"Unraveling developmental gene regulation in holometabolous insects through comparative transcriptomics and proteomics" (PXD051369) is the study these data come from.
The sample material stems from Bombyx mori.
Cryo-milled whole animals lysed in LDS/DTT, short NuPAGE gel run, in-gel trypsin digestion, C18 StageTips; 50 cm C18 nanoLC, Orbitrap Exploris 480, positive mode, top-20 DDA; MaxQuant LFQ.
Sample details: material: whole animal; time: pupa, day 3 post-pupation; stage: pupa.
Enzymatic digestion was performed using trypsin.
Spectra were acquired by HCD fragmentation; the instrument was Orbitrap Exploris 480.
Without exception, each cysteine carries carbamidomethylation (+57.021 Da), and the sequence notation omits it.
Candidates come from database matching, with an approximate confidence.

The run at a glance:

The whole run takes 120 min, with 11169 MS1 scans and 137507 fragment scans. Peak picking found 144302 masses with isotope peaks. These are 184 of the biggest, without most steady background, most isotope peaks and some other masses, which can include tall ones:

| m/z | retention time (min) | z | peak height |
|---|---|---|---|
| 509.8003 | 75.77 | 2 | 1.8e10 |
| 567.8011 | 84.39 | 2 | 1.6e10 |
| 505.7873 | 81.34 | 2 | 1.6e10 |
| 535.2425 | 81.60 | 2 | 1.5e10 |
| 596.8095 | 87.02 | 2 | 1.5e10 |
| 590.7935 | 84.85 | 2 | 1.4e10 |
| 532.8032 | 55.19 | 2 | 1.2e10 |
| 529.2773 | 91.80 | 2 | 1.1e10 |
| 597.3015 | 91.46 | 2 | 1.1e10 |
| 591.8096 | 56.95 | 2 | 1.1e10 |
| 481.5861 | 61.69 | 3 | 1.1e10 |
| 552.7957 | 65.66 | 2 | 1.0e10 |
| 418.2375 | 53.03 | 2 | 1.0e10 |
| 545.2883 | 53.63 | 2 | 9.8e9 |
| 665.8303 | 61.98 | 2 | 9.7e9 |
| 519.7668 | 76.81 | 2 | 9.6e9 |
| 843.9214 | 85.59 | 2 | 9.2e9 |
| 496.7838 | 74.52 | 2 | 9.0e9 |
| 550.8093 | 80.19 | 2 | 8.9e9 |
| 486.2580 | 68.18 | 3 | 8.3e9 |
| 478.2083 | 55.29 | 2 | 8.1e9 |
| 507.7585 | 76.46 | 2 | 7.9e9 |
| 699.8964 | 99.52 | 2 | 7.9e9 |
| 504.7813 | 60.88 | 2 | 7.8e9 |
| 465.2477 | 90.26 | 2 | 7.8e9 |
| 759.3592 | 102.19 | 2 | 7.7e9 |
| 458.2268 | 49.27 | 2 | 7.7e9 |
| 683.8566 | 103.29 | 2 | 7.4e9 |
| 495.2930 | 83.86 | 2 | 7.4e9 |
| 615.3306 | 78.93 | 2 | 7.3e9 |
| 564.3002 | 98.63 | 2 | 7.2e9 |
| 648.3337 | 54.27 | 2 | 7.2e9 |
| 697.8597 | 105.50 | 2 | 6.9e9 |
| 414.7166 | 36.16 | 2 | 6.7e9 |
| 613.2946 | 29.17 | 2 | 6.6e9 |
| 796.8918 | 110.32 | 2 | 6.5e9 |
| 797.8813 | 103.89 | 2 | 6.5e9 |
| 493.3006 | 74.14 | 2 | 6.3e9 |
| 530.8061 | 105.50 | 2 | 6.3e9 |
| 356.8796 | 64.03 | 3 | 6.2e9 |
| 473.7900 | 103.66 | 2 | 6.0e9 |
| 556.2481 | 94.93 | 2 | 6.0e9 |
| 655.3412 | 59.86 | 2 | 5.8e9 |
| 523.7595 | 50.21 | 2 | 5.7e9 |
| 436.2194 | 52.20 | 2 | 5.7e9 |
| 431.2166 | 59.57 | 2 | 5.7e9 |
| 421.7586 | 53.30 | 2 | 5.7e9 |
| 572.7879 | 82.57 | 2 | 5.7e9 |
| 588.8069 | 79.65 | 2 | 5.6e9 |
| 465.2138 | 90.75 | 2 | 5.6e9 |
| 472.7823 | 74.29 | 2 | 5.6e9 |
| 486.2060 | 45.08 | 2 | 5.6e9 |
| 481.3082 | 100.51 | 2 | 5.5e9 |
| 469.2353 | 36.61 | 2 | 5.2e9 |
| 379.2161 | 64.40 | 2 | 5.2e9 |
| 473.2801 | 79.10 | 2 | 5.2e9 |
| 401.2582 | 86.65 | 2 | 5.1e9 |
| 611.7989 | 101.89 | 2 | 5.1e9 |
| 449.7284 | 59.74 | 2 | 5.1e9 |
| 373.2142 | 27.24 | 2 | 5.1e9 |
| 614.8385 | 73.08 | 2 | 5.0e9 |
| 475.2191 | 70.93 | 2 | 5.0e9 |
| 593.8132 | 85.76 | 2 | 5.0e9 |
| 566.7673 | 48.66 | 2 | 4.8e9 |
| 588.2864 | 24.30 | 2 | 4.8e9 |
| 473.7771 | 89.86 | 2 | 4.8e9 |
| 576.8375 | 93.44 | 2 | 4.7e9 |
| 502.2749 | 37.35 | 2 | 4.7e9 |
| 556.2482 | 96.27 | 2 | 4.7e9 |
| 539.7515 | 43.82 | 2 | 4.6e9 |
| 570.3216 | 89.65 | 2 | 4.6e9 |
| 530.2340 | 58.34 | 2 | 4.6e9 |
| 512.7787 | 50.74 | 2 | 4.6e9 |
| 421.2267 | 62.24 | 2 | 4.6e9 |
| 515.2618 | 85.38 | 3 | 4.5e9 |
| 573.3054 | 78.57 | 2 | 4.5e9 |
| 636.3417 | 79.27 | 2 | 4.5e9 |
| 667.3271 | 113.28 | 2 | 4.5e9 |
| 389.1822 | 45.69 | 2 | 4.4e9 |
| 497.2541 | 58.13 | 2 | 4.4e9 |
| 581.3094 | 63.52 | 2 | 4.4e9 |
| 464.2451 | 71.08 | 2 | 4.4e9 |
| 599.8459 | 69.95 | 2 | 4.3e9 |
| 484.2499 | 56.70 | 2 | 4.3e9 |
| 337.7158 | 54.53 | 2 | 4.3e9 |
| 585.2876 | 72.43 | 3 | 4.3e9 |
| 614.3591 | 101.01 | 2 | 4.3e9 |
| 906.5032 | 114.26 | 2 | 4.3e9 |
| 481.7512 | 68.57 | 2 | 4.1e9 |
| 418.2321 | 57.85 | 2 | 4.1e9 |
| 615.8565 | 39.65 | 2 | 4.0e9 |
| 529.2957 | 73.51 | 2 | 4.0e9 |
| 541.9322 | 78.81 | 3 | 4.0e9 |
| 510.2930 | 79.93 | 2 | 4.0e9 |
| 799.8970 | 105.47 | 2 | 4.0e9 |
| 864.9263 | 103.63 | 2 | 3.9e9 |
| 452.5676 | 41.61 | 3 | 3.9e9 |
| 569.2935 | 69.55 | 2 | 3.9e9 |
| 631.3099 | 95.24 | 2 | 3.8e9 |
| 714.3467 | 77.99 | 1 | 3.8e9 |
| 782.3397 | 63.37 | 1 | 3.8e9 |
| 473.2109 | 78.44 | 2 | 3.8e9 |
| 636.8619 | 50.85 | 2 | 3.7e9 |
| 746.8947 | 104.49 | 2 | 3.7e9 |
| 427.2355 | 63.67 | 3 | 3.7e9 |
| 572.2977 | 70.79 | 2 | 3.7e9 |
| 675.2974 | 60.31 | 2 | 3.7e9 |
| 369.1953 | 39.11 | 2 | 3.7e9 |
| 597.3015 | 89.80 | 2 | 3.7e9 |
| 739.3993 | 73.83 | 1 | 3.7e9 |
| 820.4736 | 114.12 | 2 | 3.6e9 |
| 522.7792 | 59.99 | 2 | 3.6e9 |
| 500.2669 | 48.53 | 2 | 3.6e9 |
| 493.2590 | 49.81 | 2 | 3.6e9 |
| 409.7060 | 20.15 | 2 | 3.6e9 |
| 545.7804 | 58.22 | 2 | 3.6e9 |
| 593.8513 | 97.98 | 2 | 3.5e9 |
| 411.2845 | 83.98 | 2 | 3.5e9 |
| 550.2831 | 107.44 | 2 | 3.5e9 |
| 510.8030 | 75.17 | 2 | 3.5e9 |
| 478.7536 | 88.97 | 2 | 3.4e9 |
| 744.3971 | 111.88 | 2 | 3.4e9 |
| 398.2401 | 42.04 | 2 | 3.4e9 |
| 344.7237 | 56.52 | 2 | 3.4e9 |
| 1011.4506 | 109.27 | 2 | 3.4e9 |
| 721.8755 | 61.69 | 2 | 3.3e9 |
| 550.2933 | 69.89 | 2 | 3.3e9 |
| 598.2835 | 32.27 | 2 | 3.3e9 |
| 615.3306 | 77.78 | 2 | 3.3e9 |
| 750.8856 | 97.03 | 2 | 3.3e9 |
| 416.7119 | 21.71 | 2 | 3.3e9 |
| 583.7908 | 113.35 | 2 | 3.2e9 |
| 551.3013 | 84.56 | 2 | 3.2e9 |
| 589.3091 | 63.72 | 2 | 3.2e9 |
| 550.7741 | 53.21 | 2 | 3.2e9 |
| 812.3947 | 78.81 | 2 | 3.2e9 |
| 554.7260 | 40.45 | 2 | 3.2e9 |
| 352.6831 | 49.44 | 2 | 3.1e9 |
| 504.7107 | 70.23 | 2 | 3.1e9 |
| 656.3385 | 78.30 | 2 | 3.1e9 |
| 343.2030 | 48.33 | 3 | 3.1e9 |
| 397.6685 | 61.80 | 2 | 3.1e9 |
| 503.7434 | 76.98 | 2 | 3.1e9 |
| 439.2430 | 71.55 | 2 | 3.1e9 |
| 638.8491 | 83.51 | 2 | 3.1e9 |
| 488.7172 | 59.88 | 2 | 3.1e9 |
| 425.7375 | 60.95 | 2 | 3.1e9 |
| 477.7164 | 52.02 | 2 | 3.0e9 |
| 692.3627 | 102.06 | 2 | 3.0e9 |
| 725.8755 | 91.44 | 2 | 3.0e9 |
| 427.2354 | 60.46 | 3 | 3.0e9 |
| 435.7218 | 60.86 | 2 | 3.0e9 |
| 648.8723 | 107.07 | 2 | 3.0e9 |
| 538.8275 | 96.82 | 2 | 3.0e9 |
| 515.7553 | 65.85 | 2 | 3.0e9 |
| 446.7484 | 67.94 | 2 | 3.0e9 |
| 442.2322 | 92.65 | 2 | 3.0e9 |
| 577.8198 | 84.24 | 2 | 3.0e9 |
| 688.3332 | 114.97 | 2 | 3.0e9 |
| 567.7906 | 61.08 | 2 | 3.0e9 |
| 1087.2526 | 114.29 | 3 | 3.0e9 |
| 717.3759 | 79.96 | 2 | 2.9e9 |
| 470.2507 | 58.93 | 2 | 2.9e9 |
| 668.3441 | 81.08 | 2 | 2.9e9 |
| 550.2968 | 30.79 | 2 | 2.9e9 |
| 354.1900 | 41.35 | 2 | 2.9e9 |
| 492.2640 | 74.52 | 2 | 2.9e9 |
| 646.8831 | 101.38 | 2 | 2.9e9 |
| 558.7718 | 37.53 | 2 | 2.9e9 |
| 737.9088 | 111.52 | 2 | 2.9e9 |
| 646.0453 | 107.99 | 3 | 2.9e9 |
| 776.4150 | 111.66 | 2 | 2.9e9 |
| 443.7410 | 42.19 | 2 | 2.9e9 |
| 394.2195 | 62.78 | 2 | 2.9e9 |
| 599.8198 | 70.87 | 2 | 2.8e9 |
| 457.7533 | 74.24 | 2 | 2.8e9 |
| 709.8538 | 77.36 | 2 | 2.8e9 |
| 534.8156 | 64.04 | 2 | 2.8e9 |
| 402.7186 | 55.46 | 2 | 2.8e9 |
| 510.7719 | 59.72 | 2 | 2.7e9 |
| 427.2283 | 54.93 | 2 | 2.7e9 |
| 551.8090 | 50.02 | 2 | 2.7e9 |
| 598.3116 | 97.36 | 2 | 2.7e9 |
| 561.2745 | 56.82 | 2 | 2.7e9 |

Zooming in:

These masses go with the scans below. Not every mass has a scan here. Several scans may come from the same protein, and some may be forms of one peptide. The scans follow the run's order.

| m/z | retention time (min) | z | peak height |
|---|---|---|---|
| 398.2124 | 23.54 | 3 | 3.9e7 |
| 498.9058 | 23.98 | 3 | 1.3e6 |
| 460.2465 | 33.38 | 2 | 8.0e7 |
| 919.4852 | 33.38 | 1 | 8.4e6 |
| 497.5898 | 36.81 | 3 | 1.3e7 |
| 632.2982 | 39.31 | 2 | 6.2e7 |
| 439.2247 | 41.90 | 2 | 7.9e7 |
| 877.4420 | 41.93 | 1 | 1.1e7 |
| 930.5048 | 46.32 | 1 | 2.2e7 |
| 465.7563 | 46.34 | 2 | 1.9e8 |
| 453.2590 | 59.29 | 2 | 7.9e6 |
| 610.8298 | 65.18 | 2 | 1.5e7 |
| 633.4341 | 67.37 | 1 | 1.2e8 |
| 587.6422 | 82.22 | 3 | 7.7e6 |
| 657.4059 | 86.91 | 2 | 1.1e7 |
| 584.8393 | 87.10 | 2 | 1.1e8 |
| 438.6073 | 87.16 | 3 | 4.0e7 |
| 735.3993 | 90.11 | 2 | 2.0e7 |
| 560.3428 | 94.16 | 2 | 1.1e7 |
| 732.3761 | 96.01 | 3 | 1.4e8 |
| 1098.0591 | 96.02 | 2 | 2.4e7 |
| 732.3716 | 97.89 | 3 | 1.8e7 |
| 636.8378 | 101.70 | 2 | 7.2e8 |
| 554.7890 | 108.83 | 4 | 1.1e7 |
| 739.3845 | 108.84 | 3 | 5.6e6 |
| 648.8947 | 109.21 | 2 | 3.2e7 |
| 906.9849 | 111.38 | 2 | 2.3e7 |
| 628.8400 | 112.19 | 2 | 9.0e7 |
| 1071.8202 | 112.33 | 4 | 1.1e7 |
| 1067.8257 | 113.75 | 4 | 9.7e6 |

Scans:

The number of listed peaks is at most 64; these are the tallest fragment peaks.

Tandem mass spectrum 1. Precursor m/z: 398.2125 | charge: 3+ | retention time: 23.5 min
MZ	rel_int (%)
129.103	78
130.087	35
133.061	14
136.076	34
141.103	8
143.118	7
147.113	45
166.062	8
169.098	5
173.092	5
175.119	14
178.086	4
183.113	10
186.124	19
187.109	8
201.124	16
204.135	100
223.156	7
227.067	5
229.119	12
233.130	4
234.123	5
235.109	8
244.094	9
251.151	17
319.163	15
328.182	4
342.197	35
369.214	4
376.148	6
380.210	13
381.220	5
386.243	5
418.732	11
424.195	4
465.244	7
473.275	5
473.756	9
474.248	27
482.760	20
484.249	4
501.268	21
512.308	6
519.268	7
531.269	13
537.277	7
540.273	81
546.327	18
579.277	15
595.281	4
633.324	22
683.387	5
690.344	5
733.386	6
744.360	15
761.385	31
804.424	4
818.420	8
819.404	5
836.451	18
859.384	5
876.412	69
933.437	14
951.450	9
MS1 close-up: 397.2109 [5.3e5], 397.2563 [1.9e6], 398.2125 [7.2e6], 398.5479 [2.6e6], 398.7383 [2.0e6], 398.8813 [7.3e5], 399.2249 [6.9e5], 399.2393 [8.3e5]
Peptide call: IQDLFDSNLK
Probability correct: 0.35
Close rivals: LHMVKHNGEK (confidence 0.05); other (confidence 0.60)
More than one peptide fits the precursor and some of the fragments.
Matched peaks under the best match: y1-H2O = 129.10 | y1-NH3 = 130.09 | y1 = 147.11 | y7++ = 418.73 | y9-H2O++ = 531.27 | y9++ = 540.27 | b7 = 819.40 | y7 = 836.45 | b8 = 933.44

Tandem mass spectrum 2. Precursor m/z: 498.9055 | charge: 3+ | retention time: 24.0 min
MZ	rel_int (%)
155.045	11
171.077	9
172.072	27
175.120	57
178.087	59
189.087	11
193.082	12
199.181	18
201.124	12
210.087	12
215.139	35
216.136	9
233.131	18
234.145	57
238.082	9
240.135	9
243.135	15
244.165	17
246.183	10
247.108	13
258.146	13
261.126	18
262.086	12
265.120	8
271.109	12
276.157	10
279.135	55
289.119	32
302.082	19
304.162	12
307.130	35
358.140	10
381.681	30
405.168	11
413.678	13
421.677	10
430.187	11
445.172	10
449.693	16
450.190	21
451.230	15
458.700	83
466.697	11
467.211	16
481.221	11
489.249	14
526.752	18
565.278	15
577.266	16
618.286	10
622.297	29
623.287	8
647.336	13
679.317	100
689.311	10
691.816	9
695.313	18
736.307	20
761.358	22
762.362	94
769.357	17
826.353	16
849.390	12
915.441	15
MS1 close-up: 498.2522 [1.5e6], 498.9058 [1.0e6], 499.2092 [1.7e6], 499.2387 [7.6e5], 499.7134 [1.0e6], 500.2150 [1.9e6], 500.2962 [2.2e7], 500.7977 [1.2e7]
Peptide call: LEEAHGNTHMVEK
Probability correct: 0.90
Close rivals: none found
Matched peaks: a2 = 215.14 | b2 = 243.14 | y2-H2O = 258.15 | y2 = 276.16 | y9++ = 526.75 | y11-NH3++ = 618.29 | y8 = 915.44
Another precursor seems to contribute: GNM[Oxidation]GGNFER (2+, m/z 499.21): b2 = 172.07 | y1 = 175.12 | y2 = 304.16 | y3 = 451.23 | y5 = 622.30 | y6 = 679.32 | y7 = 826.35

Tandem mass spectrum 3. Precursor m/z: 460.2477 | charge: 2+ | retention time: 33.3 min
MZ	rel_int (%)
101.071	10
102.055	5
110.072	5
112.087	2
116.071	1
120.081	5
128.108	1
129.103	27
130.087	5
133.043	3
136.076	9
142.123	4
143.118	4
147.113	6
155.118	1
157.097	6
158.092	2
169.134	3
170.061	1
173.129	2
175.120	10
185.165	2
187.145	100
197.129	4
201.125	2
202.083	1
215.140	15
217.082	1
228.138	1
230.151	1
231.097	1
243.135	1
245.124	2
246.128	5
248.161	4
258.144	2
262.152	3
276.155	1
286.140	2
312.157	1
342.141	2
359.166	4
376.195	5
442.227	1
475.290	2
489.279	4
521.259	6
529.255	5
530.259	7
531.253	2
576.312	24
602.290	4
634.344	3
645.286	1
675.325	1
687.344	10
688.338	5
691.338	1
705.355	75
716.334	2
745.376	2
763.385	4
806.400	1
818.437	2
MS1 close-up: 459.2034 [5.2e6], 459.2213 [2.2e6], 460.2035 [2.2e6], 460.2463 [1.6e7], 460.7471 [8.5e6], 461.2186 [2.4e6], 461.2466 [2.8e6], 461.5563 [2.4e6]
Peptide call: TIESINSR
Probability correct: 0.99
Close rivals: none found
Matched peaks: immonium E = 102.06 | immonium R-NH3 = 112.09 | y1-NH3 = 158.09 | internal SI-CO = 173.13 | y1 = 175.12 | a2 = 187.15 | b2-H2O = 197.13 | internal SI = 201.13 | internal NS = 202.08 | b2 = 215.14 | internal ES = 217.08 | internal IE = 243.14 | y2-NH3 = 245.12 | y2 = 262.15 | y3-NH3 = 359.17 | y3 = 376.20 | y4 = 489.28 | y5 = 576.31 | y6-H2O = 687.34 | y6 = 705.36 | b7 = 745.38 | y7 = 818.44

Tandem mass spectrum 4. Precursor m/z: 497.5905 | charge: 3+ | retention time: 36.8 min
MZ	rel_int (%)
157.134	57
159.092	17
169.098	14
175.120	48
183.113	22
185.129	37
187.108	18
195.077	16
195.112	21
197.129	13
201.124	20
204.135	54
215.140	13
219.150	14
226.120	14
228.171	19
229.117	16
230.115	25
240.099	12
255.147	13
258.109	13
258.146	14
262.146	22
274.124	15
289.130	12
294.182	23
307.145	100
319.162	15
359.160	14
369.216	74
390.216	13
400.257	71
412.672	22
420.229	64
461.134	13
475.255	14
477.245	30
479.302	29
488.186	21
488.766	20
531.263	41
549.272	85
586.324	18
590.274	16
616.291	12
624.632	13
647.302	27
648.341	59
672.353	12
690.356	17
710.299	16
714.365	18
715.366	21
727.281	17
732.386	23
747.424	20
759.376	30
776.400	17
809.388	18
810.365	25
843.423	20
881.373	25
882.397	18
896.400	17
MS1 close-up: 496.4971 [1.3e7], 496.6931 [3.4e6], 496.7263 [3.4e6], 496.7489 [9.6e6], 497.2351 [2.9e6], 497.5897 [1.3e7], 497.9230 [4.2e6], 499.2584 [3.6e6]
Peptide call: VKTQEEQVELCK
Probability correct: 0.99
Close rivals: none found
Matched peaks: b2 = 228.17 | y2 = 307.15 | internal TQE = 359.16 | y3 = 420.23 | y4-H2O = 531.26 | y4 = 549.27 | b5 = 586.32 | y5 = 648.34 | b6 = 715.37 | y6-NH3 = 759.38 | y6 = 776.40 | b7 = 843.42

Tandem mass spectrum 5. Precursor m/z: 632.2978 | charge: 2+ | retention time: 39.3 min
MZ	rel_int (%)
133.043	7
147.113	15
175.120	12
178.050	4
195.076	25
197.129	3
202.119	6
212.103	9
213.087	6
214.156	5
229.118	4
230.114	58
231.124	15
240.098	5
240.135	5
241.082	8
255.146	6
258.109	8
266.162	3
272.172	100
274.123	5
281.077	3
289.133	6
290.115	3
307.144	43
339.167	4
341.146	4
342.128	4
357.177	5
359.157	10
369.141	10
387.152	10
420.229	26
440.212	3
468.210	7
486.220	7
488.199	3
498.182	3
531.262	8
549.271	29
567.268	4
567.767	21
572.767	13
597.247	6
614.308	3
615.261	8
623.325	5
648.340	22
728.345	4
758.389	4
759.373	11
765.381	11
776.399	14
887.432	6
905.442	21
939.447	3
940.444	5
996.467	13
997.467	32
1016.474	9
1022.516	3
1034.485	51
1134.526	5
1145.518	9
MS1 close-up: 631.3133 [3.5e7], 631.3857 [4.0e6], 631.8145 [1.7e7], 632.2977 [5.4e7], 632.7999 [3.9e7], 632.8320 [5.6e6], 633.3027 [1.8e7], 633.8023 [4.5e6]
Relative to scan 4, the neutral mass is about 227.17 Da lighter. The peaks in common include scan 4's y2, y3, y4, y5 and y6. Moved by the same mass: scan 4's b5 to 359.16 (b3 here), b6 to 488.20 (b4 here).
Peptide call: TQEEQVELCK
Probability correct: 0.99
Close rivals: none found
Matched peaks: immonium C(cam) = 133.04 | y1 = 147.11 | a2 = 202.12 | b2-H2O = 212.10 | b2-NH3 = 213.09 | internal VE = 229.12 | b2 = 230.11 | internal QE-H2O = 240.10 | internal QE = 258.11 | internal LC = 274.12 | y2-H2O = 289.13 | y2-NH3 = 290.12 | y2 = 307.14 | internal EQV-H2O = 339.17 | b3-H2O = 341.15 | b3-NH3 = 342.13 | internal EQV = 357.18 | b3 = 359.16 | internal QEE-H2O = 369.14 | internal QEE = 387.15 | y3 = 420.23 | internal EEQV = 486.22 | b4 = 488.20 | y4-H2O = 531.26 | y4 = 549.27 | y9-H2O++ = 572.77 | y5 = 648.34 | y6-H2O = 758.39 | y6-NH3 = 759.37 | y6 = 776.40 | y7-H2O = 887.43 | y7 = 905.44 | b8-H2O = 939.45 | y8-H2O = 1016.47 | y8 = 1034.49 | y9-NH3 = 1145.52

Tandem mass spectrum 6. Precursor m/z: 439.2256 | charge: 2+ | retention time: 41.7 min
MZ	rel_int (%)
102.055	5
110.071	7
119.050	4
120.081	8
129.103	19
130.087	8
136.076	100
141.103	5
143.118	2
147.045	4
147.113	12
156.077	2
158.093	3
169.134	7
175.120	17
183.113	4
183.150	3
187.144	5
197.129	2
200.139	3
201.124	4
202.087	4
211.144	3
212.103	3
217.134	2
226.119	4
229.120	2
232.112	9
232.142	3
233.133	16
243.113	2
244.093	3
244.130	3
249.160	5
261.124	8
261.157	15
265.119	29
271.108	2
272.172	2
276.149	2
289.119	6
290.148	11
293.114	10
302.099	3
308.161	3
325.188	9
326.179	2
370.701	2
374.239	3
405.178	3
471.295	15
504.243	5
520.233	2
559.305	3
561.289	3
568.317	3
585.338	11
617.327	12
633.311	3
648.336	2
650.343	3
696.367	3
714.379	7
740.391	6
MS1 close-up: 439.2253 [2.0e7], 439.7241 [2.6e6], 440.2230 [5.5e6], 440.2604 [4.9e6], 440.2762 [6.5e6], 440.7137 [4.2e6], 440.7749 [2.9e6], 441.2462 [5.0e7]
Peptide call: YENPLNK
Probability correct: 0.95
Close rivals: none found
Matched peaks: immonium E = 102.06 | y1-H2O = 129.10 | y1-NH3 = 130.09 | immonium Y = 136.08 | y1 = 147.11 | internal PL-CO = 183.15 | internal PL = 211.14 | internal NP = 212.10 | internal EN = 244.09 | y2-NH3 = 244.13 | y2 = 261.16 | a2 = 265.12 | b2 = 293.11 | internal NPL = 325.19 | y3 = 374.24 | y4 = 471.30 | y5 = 585.34 | y6-H2O = 696.37 | y6 = 714.38

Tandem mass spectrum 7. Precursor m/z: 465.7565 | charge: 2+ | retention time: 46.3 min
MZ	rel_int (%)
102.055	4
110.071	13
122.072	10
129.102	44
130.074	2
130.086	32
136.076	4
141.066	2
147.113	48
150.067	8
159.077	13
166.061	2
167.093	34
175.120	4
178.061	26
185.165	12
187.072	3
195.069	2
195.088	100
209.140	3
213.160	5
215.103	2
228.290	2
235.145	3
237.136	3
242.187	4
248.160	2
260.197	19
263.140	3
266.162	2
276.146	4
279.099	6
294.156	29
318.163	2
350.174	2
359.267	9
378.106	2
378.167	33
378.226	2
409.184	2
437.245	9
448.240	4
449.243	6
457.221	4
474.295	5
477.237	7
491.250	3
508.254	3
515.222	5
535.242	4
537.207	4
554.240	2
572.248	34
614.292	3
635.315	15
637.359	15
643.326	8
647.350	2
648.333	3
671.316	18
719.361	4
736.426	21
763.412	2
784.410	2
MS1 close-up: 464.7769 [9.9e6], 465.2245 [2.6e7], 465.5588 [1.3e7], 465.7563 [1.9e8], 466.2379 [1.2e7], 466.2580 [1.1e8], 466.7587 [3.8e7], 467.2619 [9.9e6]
Peptide call: GHVYDVLK
Probability correct: 0.99
Close rivals: none found
Matched peaks: immonium H = 110.07 | y1-H2O = 129.10 | y1-NH3 = 130.09 | immonium Y = 136.08 | y1 = 147.11 | a2 = 167.09 | internal VL-CO = 185.17 | b2 = 195.09 | internal HV-CO = 209.14 | internal VL = 213.16 | internal DV = 215.10 | internal VY-CO = 235.15 | internal HV = 237.14 | y2-H2O = 242.19 | y2 = 260.20 | internal VY = 263.14 | a3 = 266.16 | b3-H2O = 276.15 | internal YD = 279.10 | b3 = 294.16 | y3 = 359.27 | internal VYD = 378.17 | y7++ = 437.25 | b4 = 457.22 | y4 = 474.30 | internal VYDV = 477.24 | internal YDVL = 491.25 | b5-H2O = 554.24 | b5 = 572.25 | y5 = 637.36 | a6 = 643.33 | b6 = 671.32 | y6 = 736.43

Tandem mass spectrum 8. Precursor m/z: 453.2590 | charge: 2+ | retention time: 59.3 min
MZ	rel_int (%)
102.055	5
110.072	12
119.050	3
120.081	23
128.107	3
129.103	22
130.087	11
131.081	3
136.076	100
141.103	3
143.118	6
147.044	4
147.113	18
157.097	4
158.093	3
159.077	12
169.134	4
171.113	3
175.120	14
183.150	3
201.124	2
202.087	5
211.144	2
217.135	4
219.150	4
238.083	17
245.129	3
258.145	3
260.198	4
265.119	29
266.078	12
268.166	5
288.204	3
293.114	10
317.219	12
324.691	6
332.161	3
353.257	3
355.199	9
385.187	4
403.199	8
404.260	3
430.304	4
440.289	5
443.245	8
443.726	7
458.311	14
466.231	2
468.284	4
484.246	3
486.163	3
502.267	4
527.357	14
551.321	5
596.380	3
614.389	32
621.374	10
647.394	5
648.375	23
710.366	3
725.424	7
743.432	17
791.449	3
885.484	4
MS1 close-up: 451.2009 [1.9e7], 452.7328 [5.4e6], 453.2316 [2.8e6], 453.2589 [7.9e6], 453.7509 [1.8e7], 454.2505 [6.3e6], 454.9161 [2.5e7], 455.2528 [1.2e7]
Peptide call: TGVPFSAVK
Probability correct: 0.99
Close rivals: none found
Matched peaks: immonium F = 120.08 | y1-H2O = 129.10 | y1-NH3 = 130.09 | a2 = 131.08 | y1 = 147.11 | b2 = 159.08 | b3 = 258.15 | y3 = 317.22 | y6++ = 324.69 | internal PFS = 332.16 | b4 = 355.20 | internal PFSA = 403.20 | b5 = 502.27 | y5 = 551.32 | y6 = 648.38

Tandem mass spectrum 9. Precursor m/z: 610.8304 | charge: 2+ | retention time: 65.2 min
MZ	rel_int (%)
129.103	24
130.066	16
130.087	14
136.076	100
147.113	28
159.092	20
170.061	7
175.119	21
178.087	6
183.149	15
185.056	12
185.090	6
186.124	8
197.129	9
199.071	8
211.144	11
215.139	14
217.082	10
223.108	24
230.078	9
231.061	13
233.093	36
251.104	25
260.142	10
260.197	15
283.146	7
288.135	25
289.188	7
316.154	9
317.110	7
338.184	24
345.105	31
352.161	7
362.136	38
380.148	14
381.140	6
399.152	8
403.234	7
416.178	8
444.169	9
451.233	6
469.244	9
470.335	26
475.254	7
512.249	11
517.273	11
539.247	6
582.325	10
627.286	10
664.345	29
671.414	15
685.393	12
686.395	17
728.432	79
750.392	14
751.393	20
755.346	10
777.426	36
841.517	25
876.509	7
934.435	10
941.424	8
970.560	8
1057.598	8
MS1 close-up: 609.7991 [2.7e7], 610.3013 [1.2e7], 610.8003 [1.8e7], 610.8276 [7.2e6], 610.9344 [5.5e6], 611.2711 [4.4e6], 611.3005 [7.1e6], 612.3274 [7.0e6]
Peptide call: YSEIGGGSPILK
Probability correct: 0.99
Close rivals: none found
Matched peaks: y1-H2O = 129.10 | y1-NH3 = 130.09 | immonium Y = 136.08 | y1 = 147.11 | internal PI-CO = 183.15 | internal SE-H2O = 199.07 | internal PI = 211.14 | internal SE = 217.08 | a2 = 223.11 | b2-H2O = 233.09 | b2 = 251.10 | y2 = 260.20 | b3-H2O = 362.14 | b3 = 380.15 | y4 = 470.34 | y7 = 671.41 | y8 = 728.43 | y9 = 841.52 | y10 = 970.56 | y11 = 1057.60

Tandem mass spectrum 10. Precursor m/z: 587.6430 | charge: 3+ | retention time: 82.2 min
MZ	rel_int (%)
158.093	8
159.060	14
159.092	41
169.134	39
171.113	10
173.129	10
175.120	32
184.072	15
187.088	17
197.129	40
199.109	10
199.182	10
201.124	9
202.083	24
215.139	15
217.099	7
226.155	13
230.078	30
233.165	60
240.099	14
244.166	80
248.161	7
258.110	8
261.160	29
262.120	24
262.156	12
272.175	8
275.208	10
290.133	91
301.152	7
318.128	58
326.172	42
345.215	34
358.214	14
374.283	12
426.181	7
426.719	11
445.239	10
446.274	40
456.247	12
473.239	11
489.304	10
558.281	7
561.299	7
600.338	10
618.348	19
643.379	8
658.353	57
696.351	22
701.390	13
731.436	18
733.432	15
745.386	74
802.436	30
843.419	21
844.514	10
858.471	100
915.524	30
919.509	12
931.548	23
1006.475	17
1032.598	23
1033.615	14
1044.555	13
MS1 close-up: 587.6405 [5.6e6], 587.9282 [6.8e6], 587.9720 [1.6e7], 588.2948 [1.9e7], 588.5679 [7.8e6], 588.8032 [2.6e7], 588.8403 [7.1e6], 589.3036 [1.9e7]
Peptide call: NDSQGNITSLIEDVKK
Probability correct: 0.90
Close rivals: none found
Matched peaks: a2 = 202.08 | b2 = 230.08 | y2 = 275.21 | y4 = 489.30 | y5-H2O = 600.34 | y5 = 618.35 | y6 = 731.44 | y7 = 844.51 | y8 = 931.55 | y9 = 1032.60

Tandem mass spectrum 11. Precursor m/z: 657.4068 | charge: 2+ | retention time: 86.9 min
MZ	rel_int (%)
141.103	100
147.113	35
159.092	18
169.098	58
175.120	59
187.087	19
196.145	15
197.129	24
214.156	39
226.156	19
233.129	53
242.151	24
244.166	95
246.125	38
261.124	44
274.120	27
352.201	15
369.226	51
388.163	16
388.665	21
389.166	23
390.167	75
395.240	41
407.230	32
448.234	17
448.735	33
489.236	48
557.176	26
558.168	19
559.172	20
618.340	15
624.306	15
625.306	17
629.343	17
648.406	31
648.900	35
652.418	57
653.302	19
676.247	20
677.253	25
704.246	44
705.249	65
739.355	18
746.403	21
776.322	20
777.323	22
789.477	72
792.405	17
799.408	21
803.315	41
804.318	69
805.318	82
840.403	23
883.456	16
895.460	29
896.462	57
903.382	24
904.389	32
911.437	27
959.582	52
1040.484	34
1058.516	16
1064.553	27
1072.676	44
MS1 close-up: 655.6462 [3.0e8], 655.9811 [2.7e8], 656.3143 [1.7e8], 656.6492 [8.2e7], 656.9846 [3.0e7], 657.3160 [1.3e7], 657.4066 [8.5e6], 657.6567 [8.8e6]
Peptide call: QLLGIHGLLPPR
Probability correct: 0.99
Close rivals: none found
Matched peaks: y1 = 175.12 | a2 = 214.16 | b2 = 242.15 | y3-NH3 = 352.20 | y3 = 369.23 | y7++ = 395.24 | prec-H2O++ = 648.41 | prec-NH3++ = 648.90 | y6 = 652.42 | y7 = 789.48 | y9 = 959.58 | y10 = 1072.68

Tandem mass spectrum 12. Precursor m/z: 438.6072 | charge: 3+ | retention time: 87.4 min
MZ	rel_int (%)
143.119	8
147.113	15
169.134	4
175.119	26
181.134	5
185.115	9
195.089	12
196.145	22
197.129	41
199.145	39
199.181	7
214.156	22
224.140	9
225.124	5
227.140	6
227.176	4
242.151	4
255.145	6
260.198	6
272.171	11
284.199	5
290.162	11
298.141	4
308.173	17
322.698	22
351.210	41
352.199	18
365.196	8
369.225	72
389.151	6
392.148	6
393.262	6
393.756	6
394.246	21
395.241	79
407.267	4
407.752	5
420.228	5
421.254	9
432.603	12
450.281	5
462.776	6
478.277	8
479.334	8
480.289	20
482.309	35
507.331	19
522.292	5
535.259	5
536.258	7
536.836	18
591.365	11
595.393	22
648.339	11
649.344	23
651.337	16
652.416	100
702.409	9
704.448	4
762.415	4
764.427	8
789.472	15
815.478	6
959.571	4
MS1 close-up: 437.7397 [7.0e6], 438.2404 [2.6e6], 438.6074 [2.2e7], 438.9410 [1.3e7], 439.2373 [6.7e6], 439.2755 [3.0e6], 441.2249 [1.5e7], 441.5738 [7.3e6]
The same neutral mass as scan 11, at another charge. Shared peaks include that scan's b2, y1, y3, y6, y7, y7++ and y9.
Peptide call: QLLGIHGLLPPR
Probability correct: 0.99
Close rivals: none found
Matched peaks: y1 = 175.12 | y3++ = 185.12 | internal HG = 195.09 | internal LL-CO = 199.18 | a2 = 214.16 | b2-H2O = 224.14 | b2-NH3 = 225.12 | internal LL = 227.18 | b2 = 242.15 | y2-NH3 = 255.15 | y2 = 272.17 | internal LLG = 284.20 | internal GIH = 308.17 | b6-H2O++ = 322.70 | b7-H2O++ = 351.21 | y3-NH3 = 352.20 | internal GIHG = 365.20 | y3 = 369.23 | b4-H2O = 394.25 | y7++ = 395.24 | b8-H2O++ = 407.75 | internal LGIH = 421.25 | prec-H2O+++ = 432.60 | y9++ = 480.29 | y4 = 482.31 | b5-H2O = 507.33 | y10++ = 536.84 | y5 = 595.39 | y6 = 652.42 | y7 = 789.47 | b8-NH3 = 815.48 | y9 = 959.57

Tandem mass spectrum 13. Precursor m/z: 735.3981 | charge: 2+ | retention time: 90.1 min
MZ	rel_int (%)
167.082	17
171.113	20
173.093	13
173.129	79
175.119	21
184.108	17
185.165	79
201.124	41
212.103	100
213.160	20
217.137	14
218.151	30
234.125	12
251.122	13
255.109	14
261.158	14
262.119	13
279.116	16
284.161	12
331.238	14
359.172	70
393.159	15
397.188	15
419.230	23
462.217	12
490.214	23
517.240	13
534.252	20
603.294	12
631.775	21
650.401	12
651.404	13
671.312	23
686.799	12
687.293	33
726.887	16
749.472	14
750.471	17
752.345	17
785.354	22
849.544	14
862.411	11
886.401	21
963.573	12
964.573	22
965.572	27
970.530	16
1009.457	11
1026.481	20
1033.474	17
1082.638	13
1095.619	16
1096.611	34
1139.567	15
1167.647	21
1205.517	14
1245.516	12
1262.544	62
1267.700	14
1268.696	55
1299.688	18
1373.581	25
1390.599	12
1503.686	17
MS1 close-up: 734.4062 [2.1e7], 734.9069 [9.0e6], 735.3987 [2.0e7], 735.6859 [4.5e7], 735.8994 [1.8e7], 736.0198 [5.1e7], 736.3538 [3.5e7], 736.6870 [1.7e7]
Peptide call: [Acetyl]-KSEIEYYALLAK
Probability correct: 0.40
Close rivals: other (confidence 0.60)
Matched peaks: b1 = 171.11 | y2-NH3 = 201.12 | y2 = 218.15 | y3 = 331.24 | prec-NH3++ = 726.89 | y8 = 970.53 | b8-NH3 = 1009.46 | b8 = 1026.48 | b9 = 1139.57 | y11 = 1299.69

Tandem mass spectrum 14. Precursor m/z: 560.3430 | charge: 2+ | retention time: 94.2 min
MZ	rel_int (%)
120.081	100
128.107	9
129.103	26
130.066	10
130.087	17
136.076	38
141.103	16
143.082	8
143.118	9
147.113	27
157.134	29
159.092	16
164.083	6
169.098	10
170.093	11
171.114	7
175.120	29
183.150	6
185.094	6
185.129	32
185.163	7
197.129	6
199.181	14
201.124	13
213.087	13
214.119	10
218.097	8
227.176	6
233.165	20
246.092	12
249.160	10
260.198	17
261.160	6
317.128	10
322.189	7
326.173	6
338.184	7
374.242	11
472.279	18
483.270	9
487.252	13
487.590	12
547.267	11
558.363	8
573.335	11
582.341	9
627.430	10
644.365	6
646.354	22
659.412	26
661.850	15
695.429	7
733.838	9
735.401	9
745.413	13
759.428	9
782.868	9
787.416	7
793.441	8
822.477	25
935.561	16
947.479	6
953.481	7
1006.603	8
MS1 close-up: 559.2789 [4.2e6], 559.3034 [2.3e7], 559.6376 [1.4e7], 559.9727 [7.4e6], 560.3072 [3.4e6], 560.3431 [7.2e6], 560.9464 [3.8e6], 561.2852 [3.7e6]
Peptide call: LALYTALGGIK
Probability correct: 0.99
Close rivals: none found
Matched peaks: y1-H2O = 129.10 | y1-NH3 = 130.09 | immonium Y = 136.08 | y1 = 147.11 | a2 = 157.13 | b2 = 185.13 | y2 = 260.20 | y4 = 374.24 | y6 = 558.36 | y7 = 659.41 | y8 = 822.48 | y9 = 935.56 | y10 = 1006.60

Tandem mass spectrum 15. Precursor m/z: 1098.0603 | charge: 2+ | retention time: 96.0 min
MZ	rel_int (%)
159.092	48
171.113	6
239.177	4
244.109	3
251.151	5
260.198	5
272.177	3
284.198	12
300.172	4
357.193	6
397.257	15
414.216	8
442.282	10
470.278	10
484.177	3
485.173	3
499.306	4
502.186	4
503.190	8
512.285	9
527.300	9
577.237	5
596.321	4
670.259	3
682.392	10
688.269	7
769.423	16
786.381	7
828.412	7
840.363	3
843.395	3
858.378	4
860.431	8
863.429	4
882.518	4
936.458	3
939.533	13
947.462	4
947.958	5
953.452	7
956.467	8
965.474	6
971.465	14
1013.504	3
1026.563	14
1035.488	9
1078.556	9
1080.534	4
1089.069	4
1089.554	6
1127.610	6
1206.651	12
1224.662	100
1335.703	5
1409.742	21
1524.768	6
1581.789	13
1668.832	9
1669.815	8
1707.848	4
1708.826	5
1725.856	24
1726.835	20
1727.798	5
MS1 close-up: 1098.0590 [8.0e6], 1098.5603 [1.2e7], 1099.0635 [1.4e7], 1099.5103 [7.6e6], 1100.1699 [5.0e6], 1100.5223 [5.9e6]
Peptide call: IGLWGSGDGQPTSGLSGLDHLK
Probability correct: 0.99
Close rivals: none found
Matched peaks: immonium W = 159.09 | b2 = 171.11 | internal WG = 244.11 | internal HL = 251.15 | y2 = 260.20 | internal LW-CO = 272.18 | b3 = 284.20 | internal LW = 300.17 | internal GLW = 357.19 | y3 = 397.26 | internal GLWG = 414.22 | a4 = 442.28 | b4 = 470.28 | a5 = 499.31 | y4 = 512.29 | b5 = 527.30 | b6-H2O = 596.32 | y6 = 682.39 | y7 = 769.42 | b8 = 786.38 | b9 = 843.40 | y18++ = 863.43 | y9 = 939.53 | y19-H2O++ = 947.46 | y19-NH3++ = 947.96 | b10-H2O = 953.45 | y19++ = 956.47 | b10 = 971.47 | y10 = 1026.56 | prec-NH3++ = 1089.55 | y11 = 1127.61 | y12-H2O = 1206.65 | y12 = 1224.66 | y13-NH3 = 1335.70 | y14 = 1409.74 | y15 = 1524.77 | y16 = 1581.79 | y17 = 1668.83 | y18-H2O = 1707.85 | y18-NH3 = 1708.83 | y18 = 1725.86

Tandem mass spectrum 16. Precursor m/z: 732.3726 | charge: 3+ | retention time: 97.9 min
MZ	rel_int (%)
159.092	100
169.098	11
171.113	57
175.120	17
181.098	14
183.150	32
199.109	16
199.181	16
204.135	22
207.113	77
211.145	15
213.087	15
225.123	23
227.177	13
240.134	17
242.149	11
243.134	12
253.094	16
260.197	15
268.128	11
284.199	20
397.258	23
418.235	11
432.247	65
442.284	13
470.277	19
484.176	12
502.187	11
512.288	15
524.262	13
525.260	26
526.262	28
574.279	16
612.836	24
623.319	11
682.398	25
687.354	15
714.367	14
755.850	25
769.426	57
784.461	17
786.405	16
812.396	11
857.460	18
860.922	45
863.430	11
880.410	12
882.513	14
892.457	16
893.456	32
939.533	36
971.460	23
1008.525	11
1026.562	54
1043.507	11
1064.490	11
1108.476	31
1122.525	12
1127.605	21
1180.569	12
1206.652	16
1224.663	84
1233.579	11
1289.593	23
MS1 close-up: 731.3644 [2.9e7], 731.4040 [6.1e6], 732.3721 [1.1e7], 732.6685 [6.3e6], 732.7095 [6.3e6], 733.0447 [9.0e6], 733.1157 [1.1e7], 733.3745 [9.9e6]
The same neutral mass as scan 15, in a different charge state, but 2 min later. Recurring here: scan 15's y4, y6, y7, y9, y10, y11, y12 and y18++.
Peptide call: IGLWGSGDGQPTSGLSGLDHLK
Probability correct: 0.99
Close rivals: none found
Matched peaks: immonium W = 159.09 | b2 = 171.11 | internal PT-H2O = 181.10 | internal PT = 199.11 | internal DH = 253.09 | y2 = 260.20 | b3 = 284.20 | y3 = 397.26 | a4 = 442.28 | b4 = 470.28 | y4 = 512.29 | y12++ = 612.84 | y6 = 682.40 | y7 = 769.43 | y18++ = 863.43 | y8 = 882.51 | y9 = 939.53 | b10 = 971.46 | y10 = 1026.56 | y11 = 1127.61 | y12-H2O = 1206.65 | y12 = 1224.66

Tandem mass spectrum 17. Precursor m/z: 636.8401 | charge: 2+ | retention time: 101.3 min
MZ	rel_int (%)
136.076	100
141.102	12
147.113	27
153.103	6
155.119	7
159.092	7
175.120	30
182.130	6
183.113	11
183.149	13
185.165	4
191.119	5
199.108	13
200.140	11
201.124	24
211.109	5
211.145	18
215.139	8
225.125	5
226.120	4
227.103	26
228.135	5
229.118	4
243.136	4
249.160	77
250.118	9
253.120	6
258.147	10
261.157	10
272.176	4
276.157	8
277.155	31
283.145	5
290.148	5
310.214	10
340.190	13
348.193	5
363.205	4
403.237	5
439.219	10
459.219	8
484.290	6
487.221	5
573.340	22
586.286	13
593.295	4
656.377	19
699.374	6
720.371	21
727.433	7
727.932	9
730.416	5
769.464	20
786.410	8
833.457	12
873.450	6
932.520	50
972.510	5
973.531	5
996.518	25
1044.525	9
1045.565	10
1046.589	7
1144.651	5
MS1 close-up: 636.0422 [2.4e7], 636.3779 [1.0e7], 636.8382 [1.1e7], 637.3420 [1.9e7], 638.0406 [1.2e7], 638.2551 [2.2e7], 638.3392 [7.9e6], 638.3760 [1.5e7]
Peptide call: YIYLM[Oxidation]GLLDR
Probability correct: 0.99
Close rivals: none found
Matched peaks: immonium Y = 136.08 | y1 = 175.12 | a2 = 249.16 | b2 = 277.16 | y2 = 290.15 | y3 = 403.24 | y5 = 573.34 | y6-CH4SO = 656.38 | y6 = 720.37 | y7-CH4SO = 769.46 | y7 = 833.46 | y8-CH4SO = 932.52 | y8 = 996.52

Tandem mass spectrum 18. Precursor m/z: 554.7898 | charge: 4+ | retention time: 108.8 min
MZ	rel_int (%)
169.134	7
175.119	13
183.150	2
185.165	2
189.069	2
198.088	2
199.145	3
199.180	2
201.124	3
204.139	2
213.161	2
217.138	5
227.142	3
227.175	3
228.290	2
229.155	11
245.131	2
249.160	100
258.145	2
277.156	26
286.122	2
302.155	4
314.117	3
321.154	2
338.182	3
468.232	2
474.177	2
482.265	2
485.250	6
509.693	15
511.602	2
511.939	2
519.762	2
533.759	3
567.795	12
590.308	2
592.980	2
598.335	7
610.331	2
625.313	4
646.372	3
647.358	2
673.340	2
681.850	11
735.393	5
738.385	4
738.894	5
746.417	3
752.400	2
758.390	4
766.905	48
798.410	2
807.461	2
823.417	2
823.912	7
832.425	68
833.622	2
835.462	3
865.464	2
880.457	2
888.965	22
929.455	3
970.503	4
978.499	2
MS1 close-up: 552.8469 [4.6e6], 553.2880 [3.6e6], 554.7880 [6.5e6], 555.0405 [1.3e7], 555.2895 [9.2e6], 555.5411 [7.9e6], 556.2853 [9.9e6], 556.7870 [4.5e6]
Peptide call: YIYLMGLLDRNEHLFYR
Probability correct: 0.99
Close rivals: none found
Matched peaks: y1 = 175.12 | internal MG = 189.07 | internal LL-CO = 199.18 | internal LM-CO = 217.14 | internal LL = 227.18 | internal LM = 245.13 | a2 = 249.16 | b2 = 277.16 | internal LMG = 302.16 | y2-NH3 = 321.15 | y2 = 338.18 | y3 = 485.25 | y12+++ = 511.60 | y12+++ isotope = 511.94 | y8++ = 567.80 | y14+++ = 592.98 | y4 = 598.34 | y9++ = 625.31 | y10-NH3++ = 673.34 | y10++ = 681.85 | y5 = 735.39 | y11++ = 738.39 | y12-NH3++ = 758.39 | y12++ = 766.91 | y13-H2O++ = 823.42 | y13-NH3++ = 823.91 | y13++ = 832.43 | y14-NH3++ = 880.46 | y14++ = 888.97 | y15++ = 970.50

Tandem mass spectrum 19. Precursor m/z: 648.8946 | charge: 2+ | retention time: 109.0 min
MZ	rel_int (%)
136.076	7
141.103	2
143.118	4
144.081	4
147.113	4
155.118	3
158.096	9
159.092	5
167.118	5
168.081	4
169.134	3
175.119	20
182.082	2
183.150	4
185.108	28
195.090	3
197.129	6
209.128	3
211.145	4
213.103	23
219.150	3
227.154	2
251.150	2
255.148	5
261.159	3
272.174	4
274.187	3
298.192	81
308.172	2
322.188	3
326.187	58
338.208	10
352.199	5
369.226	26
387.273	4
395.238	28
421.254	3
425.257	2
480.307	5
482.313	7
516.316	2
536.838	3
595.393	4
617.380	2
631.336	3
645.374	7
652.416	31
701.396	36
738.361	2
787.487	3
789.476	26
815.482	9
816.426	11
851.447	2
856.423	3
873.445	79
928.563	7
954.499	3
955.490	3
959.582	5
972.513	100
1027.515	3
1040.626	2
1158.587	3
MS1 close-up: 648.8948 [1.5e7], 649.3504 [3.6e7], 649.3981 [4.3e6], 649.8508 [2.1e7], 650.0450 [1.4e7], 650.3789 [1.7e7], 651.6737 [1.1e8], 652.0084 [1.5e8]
Relative to scan 11, the neutral mass is about 17.02 Da lighter. Shared peaks include that scan's y1, y3, y6, y7, y7++ and y9.
Peptide call: [Gln->pyro-Glu]-QLLGIHGLLPPR
Probability correct: 0.99
Close rivals: none found
Matched peaks: y1 = 175.12 | a2 = 197.13 | y2-NH3 = 255.15 | y2 = 272.17 | internal GIH = 308.17 | b3 = 338.21 | y3-NH3 = 352.20 | y3 = 369.23 | y7++ = 395.24 | internal LGIH = 421.25 | y4 = 482.31 | y10++ = 536.84 | y5 = 595.39 | a6 = 617.38 | b6 = 645.37 | y6 = 652.42 | a8 = 787.49 | y7 = 789.48 | b8 = 815.48 | b9 = 928.56 | y9 = 959.58

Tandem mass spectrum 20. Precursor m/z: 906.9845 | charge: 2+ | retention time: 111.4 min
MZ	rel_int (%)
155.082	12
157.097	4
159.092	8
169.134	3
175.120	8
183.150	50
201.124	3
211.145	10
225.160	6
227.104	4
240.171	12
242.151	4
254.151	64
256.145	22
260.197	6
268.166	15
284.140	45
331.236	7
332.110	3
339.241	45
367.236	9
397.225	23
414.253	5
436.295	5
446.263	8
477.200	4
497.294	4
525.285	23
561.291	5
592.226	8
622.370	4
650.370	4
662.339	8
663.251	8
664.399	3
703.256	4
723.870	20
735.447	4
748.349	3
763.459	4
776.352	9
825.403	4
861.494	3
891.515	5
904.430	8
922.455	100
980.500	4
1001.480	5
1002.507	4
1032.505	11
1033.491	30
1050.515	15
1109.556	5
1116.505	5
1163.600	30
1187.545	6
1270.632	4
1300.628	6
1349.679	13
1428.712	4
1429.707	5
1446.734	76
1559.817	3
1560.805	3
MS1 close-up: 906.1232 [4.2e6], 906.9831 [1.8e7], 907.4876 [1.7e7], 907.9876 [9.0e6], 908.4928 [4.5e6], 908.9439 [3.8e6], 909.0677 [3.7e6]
Peptide call: VGPLPWLQPYTDDAIK
Probability correct: 0.99
Close rivals: none found
Matched peaks: internal GP = 155.08 | b2 = 157.10 | immonium W = 159.09 | internal PL-CO = 183.15 | internal PL = 211.15 | internal LQ = 242.15 | b3 = 254.15 | internal PW-CO = 256.15 | y2 = 260.20 | internal GPL = 268.17 | internal PW = 284.14 | y3 = 331.24 | internal TDD = 332.11 | a4 = 339.24 | b4 = 367.24 | internal LPW = 397.23 | y4 = 446.26 | internal PYTD = 477.20 | internal PWLQ = 525.29 | y5 = 561.29 | internal PYTDD = 592.23 | a6 = 622.37 | b6 = 650.37 | y6 = 662.34 | y12++ = 723.87 | b7 = 763.46 | y7 = 825.40 | b8 = 891.52 | y8 = 922.46 | y9-H2O = 1032.51 | y9-NH3 = 1033.49 | y9 = 1050.52 | y10 = 1163.60 | y11 = 1349.68 | y12-H2O = 1428.71 | y12-NH3 = 1429.71 | y12 = 1446.73 | y13 = 1559.82

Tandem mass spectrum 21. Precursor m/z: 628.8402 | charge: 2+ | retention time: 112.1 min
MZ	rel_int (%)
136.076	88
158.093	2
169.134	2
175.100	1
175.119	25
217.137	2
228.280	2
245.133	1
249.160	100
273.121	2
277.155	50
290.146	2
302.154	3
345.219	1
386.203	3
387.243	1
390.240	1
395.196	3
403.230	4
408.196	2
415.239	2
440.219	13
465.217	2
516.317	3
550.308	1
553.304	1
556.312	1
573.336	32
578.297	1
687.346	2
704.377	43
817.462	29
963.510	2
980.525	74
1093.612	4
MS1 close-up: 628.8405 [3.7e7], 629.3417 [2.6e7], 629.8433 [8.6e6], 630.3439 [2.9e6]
Relative to scan 17, the neutral mass is about 16.00 Da lighter. Shared peaks include that scan's b2, y1, y2, y3 and y5. Moved by the same mass: scan 17's y6 to 704.38, y7 to 817.46, y8 to 980.53.
Peptide call: YIYLMGLLDR
Probability correct: 0.99
Close rivals: none found
Matched peaks: immonium Y = 136.08 | y1-NH3 = 158.09 | y1 = 175.12 | internal LM-CO = 217.14 | internal LM = 245.13 | a2 = 249.16 | y2-NH3 = 273.12 | b2 = 277.16 | y2 = 290.15 | internal LMG = 302.15 | y3-NH3 = 386.20 | internal IYL = 390.24 | y3 = 403.23 | internal YLM = 408.20 | internal LMGL = 415.24 | b3 = 440.22 | internal YLMG = 465.22 | y4 = 516.32 | b4 = 553.30 | y5-NH3 = 556.31 | y5 = 573.34 | y6-NH3 = 687.35 | y6 = 704.38 | y7 = 817.46 | y8 = 980.53 | y9 = 1093.61

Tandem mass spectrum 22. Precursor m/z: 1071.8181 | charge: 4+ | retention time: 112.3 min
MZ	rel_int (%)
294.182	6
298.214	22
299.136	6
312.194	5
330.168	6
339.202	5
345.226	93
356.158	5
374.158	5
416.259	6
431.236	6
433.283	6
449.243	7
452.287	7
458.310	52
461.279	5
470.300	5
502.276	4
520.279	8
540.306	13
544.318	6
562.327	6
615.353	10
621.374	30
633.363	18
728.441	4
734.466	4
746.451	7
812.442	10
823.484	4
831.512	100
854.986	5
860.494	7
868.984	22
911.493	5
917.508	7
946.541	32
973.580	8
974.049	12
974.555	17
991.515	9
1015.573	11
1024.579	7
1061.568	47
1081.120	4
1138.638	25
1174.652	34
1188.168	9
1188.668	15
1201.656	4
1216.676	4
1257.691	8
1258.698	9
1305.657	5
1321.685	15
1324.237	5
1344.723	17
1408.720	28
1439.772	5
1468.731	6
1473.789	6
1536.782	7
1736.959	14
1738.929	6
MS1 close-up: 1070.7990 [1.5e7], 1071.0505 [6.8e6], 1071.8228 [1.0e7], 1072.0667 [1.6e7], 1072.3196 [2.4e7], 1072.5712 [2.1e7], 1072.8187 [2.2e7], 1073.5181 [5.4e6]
Peptide call: LALYTALGGIKPHQCLPITIDVGTNTQSM[Oxidation]LDDPLYIGLR
Probability correct: 0.99
Close rivals: none found
Matched peaks: internal PIT-H2O = 294.18 | b3 = 298.21 | internal PIT = 312.19 | internal TID = 330.17 | y3 = 345.23 | y7++ = 416.26 | a4 = 433.28 | internal ALYT = 449.24 | y4 = 458.31 | b4 = 461.28 | internal PITID = 540.31 | b5-H2O = 544.32 | b5 = 562.33 | b6-H2O = 615.35 | y5 = 621.37 | b6 = 633.36 | b7-H2O = 728.44 | y6 = 734.47 | b7 = 746.45 | b15++ = 812.44 | y7 = 831.51 | b9 = 860.49 | b16++ = 868.98 | b17++ = 917.51 | y8 = 946.54 | b10 = 973.58 | b18++ = 974.05 | b18++ isotope = 974.56 | b19-H2O++ = 1015.57 | b19++ = 1024.58 | y9 = 1061.57 | b20++ = 1081.12 | b21++ = 1138.64 | y10 = 1174.65 | b22++ = 1188.17 | b22++ isotope = 1188.67 | b23++ = 1216.68 | y11-CH4SO = 1257.69 | b24-NH3++ = 1258.70 | y11 = 1321.69 | b25++ = 1324.24 | y12-CH4SO = 1344.72 | y12 = 1408.72 | b28-NH3++ = 1473.79 | y13 = 1536.78 | b16 = 1736.96

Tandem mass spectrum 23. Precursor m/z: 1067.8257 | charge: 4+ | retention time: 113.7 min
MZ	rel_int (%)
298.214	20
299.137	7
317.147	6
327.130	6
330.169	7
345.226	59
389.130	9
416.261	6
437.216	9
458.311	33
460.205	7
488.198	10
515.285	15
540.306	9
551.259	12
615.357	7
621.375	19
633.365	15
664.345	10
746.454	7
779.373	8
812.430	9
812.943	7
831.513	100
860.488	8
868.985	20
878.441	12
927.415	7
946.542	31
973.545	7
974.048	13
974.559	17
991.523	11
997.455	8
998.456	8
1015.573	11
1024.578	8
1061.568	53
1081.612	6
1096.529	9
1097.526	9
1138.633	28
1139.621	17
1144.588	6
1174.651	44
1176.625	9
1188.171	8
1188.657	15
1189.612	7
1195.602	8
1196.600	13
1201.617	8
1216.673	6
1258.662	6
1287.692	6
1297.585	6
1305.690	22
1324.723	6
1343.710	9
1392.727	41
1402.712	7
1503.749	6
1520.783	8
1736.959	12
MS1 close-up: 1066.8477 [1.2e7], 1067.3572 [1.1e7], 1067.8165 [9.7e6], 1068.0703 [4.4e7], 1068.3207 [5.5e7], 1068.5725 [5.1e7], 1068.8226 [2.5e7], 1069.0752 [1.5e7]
Compared with scan 22, the neutral mass is about 15.97 Da lighter. Shared peaks include that scan's y3, y4, y5, y7, y7++, y8, y9 and y10. Shifted by that mass: that scan's y11 to 1305.69, y12 to 1392.73, y13 to 1520.78.
Peptide call: LALYTALGGIKPHQCLPITIDVGTNTQSMLDDPLYIGLR
Probability correct: 0.90
Close rivals: none found
Matched peaks: b3 = 298.21 | internal TNT-H2O = 299.14 | internal TNT = 317.15 | internal TID = 330.17 | y3 = 345.23 | y7++ = 416.26 | y4 = 458.31 | internal PITID = 540.31 | b6-H2O = 615.36 | y5 = 621.38 | b6 = 633.37 | b7 = 746.45 | y7 = 831.51 | b9 = 860.49 | b16++ = 868.99 | y8 = 946.54 | b18++ = 974.05 | b19-H2O++ = 1015.57 | b19++ = 1024.58 | y9 = 1061.57 | b21++ = 1138.63 | y10 = 1174.65 | b22++ = 1188.17 | b23++ = 1216.67 | y11-H2O = 1287.69 | y11 = 1305.69 | y12 = 1392.73 | y13-NH3 = 1503.75 | y13 = 1520.78 | b16 = 1736.96
Another precursor seems to contribute: ADSDVPNDILEEQLYNSVVVADYDSAVEK (3+, m/z 1066.51): b4 = 389.13 | b5 = 488.20 | b9 = 927.42 | y9 = 997.46

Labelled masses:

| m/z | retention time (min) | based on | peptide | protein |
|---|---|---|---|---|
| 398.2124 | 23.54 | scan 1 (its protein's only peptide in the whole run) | IQDLFDSNLK (only a guess) | Uncharacterized protein (A0A8R2M1N2), if the peptide is right (rests on one peptide) |
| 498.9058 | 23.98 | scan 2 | LEEAHGNTHMVEK | Pre-mRNA-processing factor 6 (A0A8R2ALY3) |
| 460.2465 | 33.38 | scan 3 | TIESINSR | RpL30 |
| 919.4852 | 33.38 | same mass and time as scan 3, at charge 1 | TIESINSR | RpL30 |
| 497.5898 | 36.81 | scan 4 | VKTQEEQVELCK | Malic enzyme (A0A8R2GBT1) |
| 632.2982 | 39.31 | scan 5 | TQEEQVELCK | Malic enzyme (A0A8R2GBT1) |
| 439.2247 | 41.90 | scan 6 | YENPLNK | Malic enzyme (A0A8R2GBT1) |
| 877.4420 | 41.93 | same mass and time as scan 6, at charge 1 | YENPLNK | Malic enzyme (A0A8R2GBT1) |
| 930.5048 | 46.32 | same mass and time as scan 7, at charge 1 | GHVYDVLK | Malic enzyme (A0A8R2GBT1) |
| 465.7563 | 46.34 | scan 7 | GHVYDVLK | Malic enzyme (A0A8R2GBT1) |
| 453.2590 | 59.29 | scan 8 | TGVPFSAVK | Malic enzyme (A0A8R2GBT1) |
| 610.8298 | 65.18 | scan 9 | YSEIGGGSPILK | Ferrochelatase (A0A8R2LY39) |
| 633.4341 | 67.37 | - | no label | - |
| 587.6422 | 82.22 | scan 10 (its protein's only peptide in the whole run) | NDSQGNITSLIEDVKK | Anamorsin homolog (A0A8R1WNG9) (rests on one peptide) |
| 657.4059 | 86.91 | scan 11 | QLLGIHGLLPPR | Malic enzyme (A0A8R2GBT1) |
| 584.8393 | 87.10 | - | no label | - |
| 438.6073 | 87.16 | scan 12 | QLLGIHGLLPPR | Malic enzyme (A0A8R2GBT1) |
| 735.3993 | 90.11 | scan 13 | [Acetyl]-KSEIEYYALLAK (only a guess) | RpL30, if the peptide is right |
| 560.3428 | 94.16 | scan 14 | LALYTALGGIK | Malic enzyme (A0A8R2GBT1) |
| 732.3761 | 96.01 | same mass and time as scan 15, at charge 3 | IGLWGSGDGQPTSGLSGLDHLK | Malic enzyme (A0A8R2GBT1) |
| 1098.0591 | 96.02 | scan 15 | IGLWGSGDGQPTSGLSGLDHLK | Malic enzyme (A0A8R2GBT1) |
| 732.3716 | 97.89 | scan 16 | IGLWGSGDGQPTSGLSGLDHLK | Malic enzyme (A0A8R2GBT1) |
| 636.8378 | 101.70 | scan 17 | YIYLM[Oxidation]GLLDR | Malic enzyme (A0A8R2GBT1) |
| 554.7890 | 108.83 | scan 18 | YIYLMGLLDRNEHLFYR | Malic enzyme (A0A8R2GBT1) |
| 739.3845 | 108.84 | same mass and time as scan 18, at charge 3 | YIYLMGLLDRNEHLFYR | Malic enzyme (A0A8R2GBT1) |
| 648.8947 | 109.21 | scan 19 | [Gln->pyro-Glu]-QLLGIHGLLPPR | Malic enzyme (A0A8R2GBT1) |
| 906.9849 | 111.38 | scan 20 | VGPLPWLQPYTDDAIK | Ferrochelatase (A0A8R2LY39) |
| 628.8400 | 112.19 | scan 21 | YIYLMGLLDR | Malic enzyme (A0A8R2GBT1) |
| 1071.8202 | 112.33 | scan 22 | LALYTALGGIKPHQCLPITIDVGTNTQSM[Oxidation]LDDPLYIGLR | Malic enzyme (A0A8R2GBT1) |
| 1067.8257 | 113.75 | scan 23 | LALYTALGGIKPHQCLPITIDVGTNTQSMLDDPLYIGLR | Malic enzyme (A0A8R2GBT1) |

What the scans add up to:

- Scans 4, 5, 6, 7, 8, 11, 12, 14, 15, 16, 17, 18, 19, 21, 22 and 23: 11 peptides of Malic enzyme (100101182, A0A8R2GBT1). These scans cover residues 45-53, 73-94, 110-133, 139-162, 205-212 and 248-286 of its 645 residues.
- Scans 9 and 20: 2 peptides of Ferrochelatase (A0A8R2LY39). These scans cover residues 86-97 and 268-283 of its 396 residues.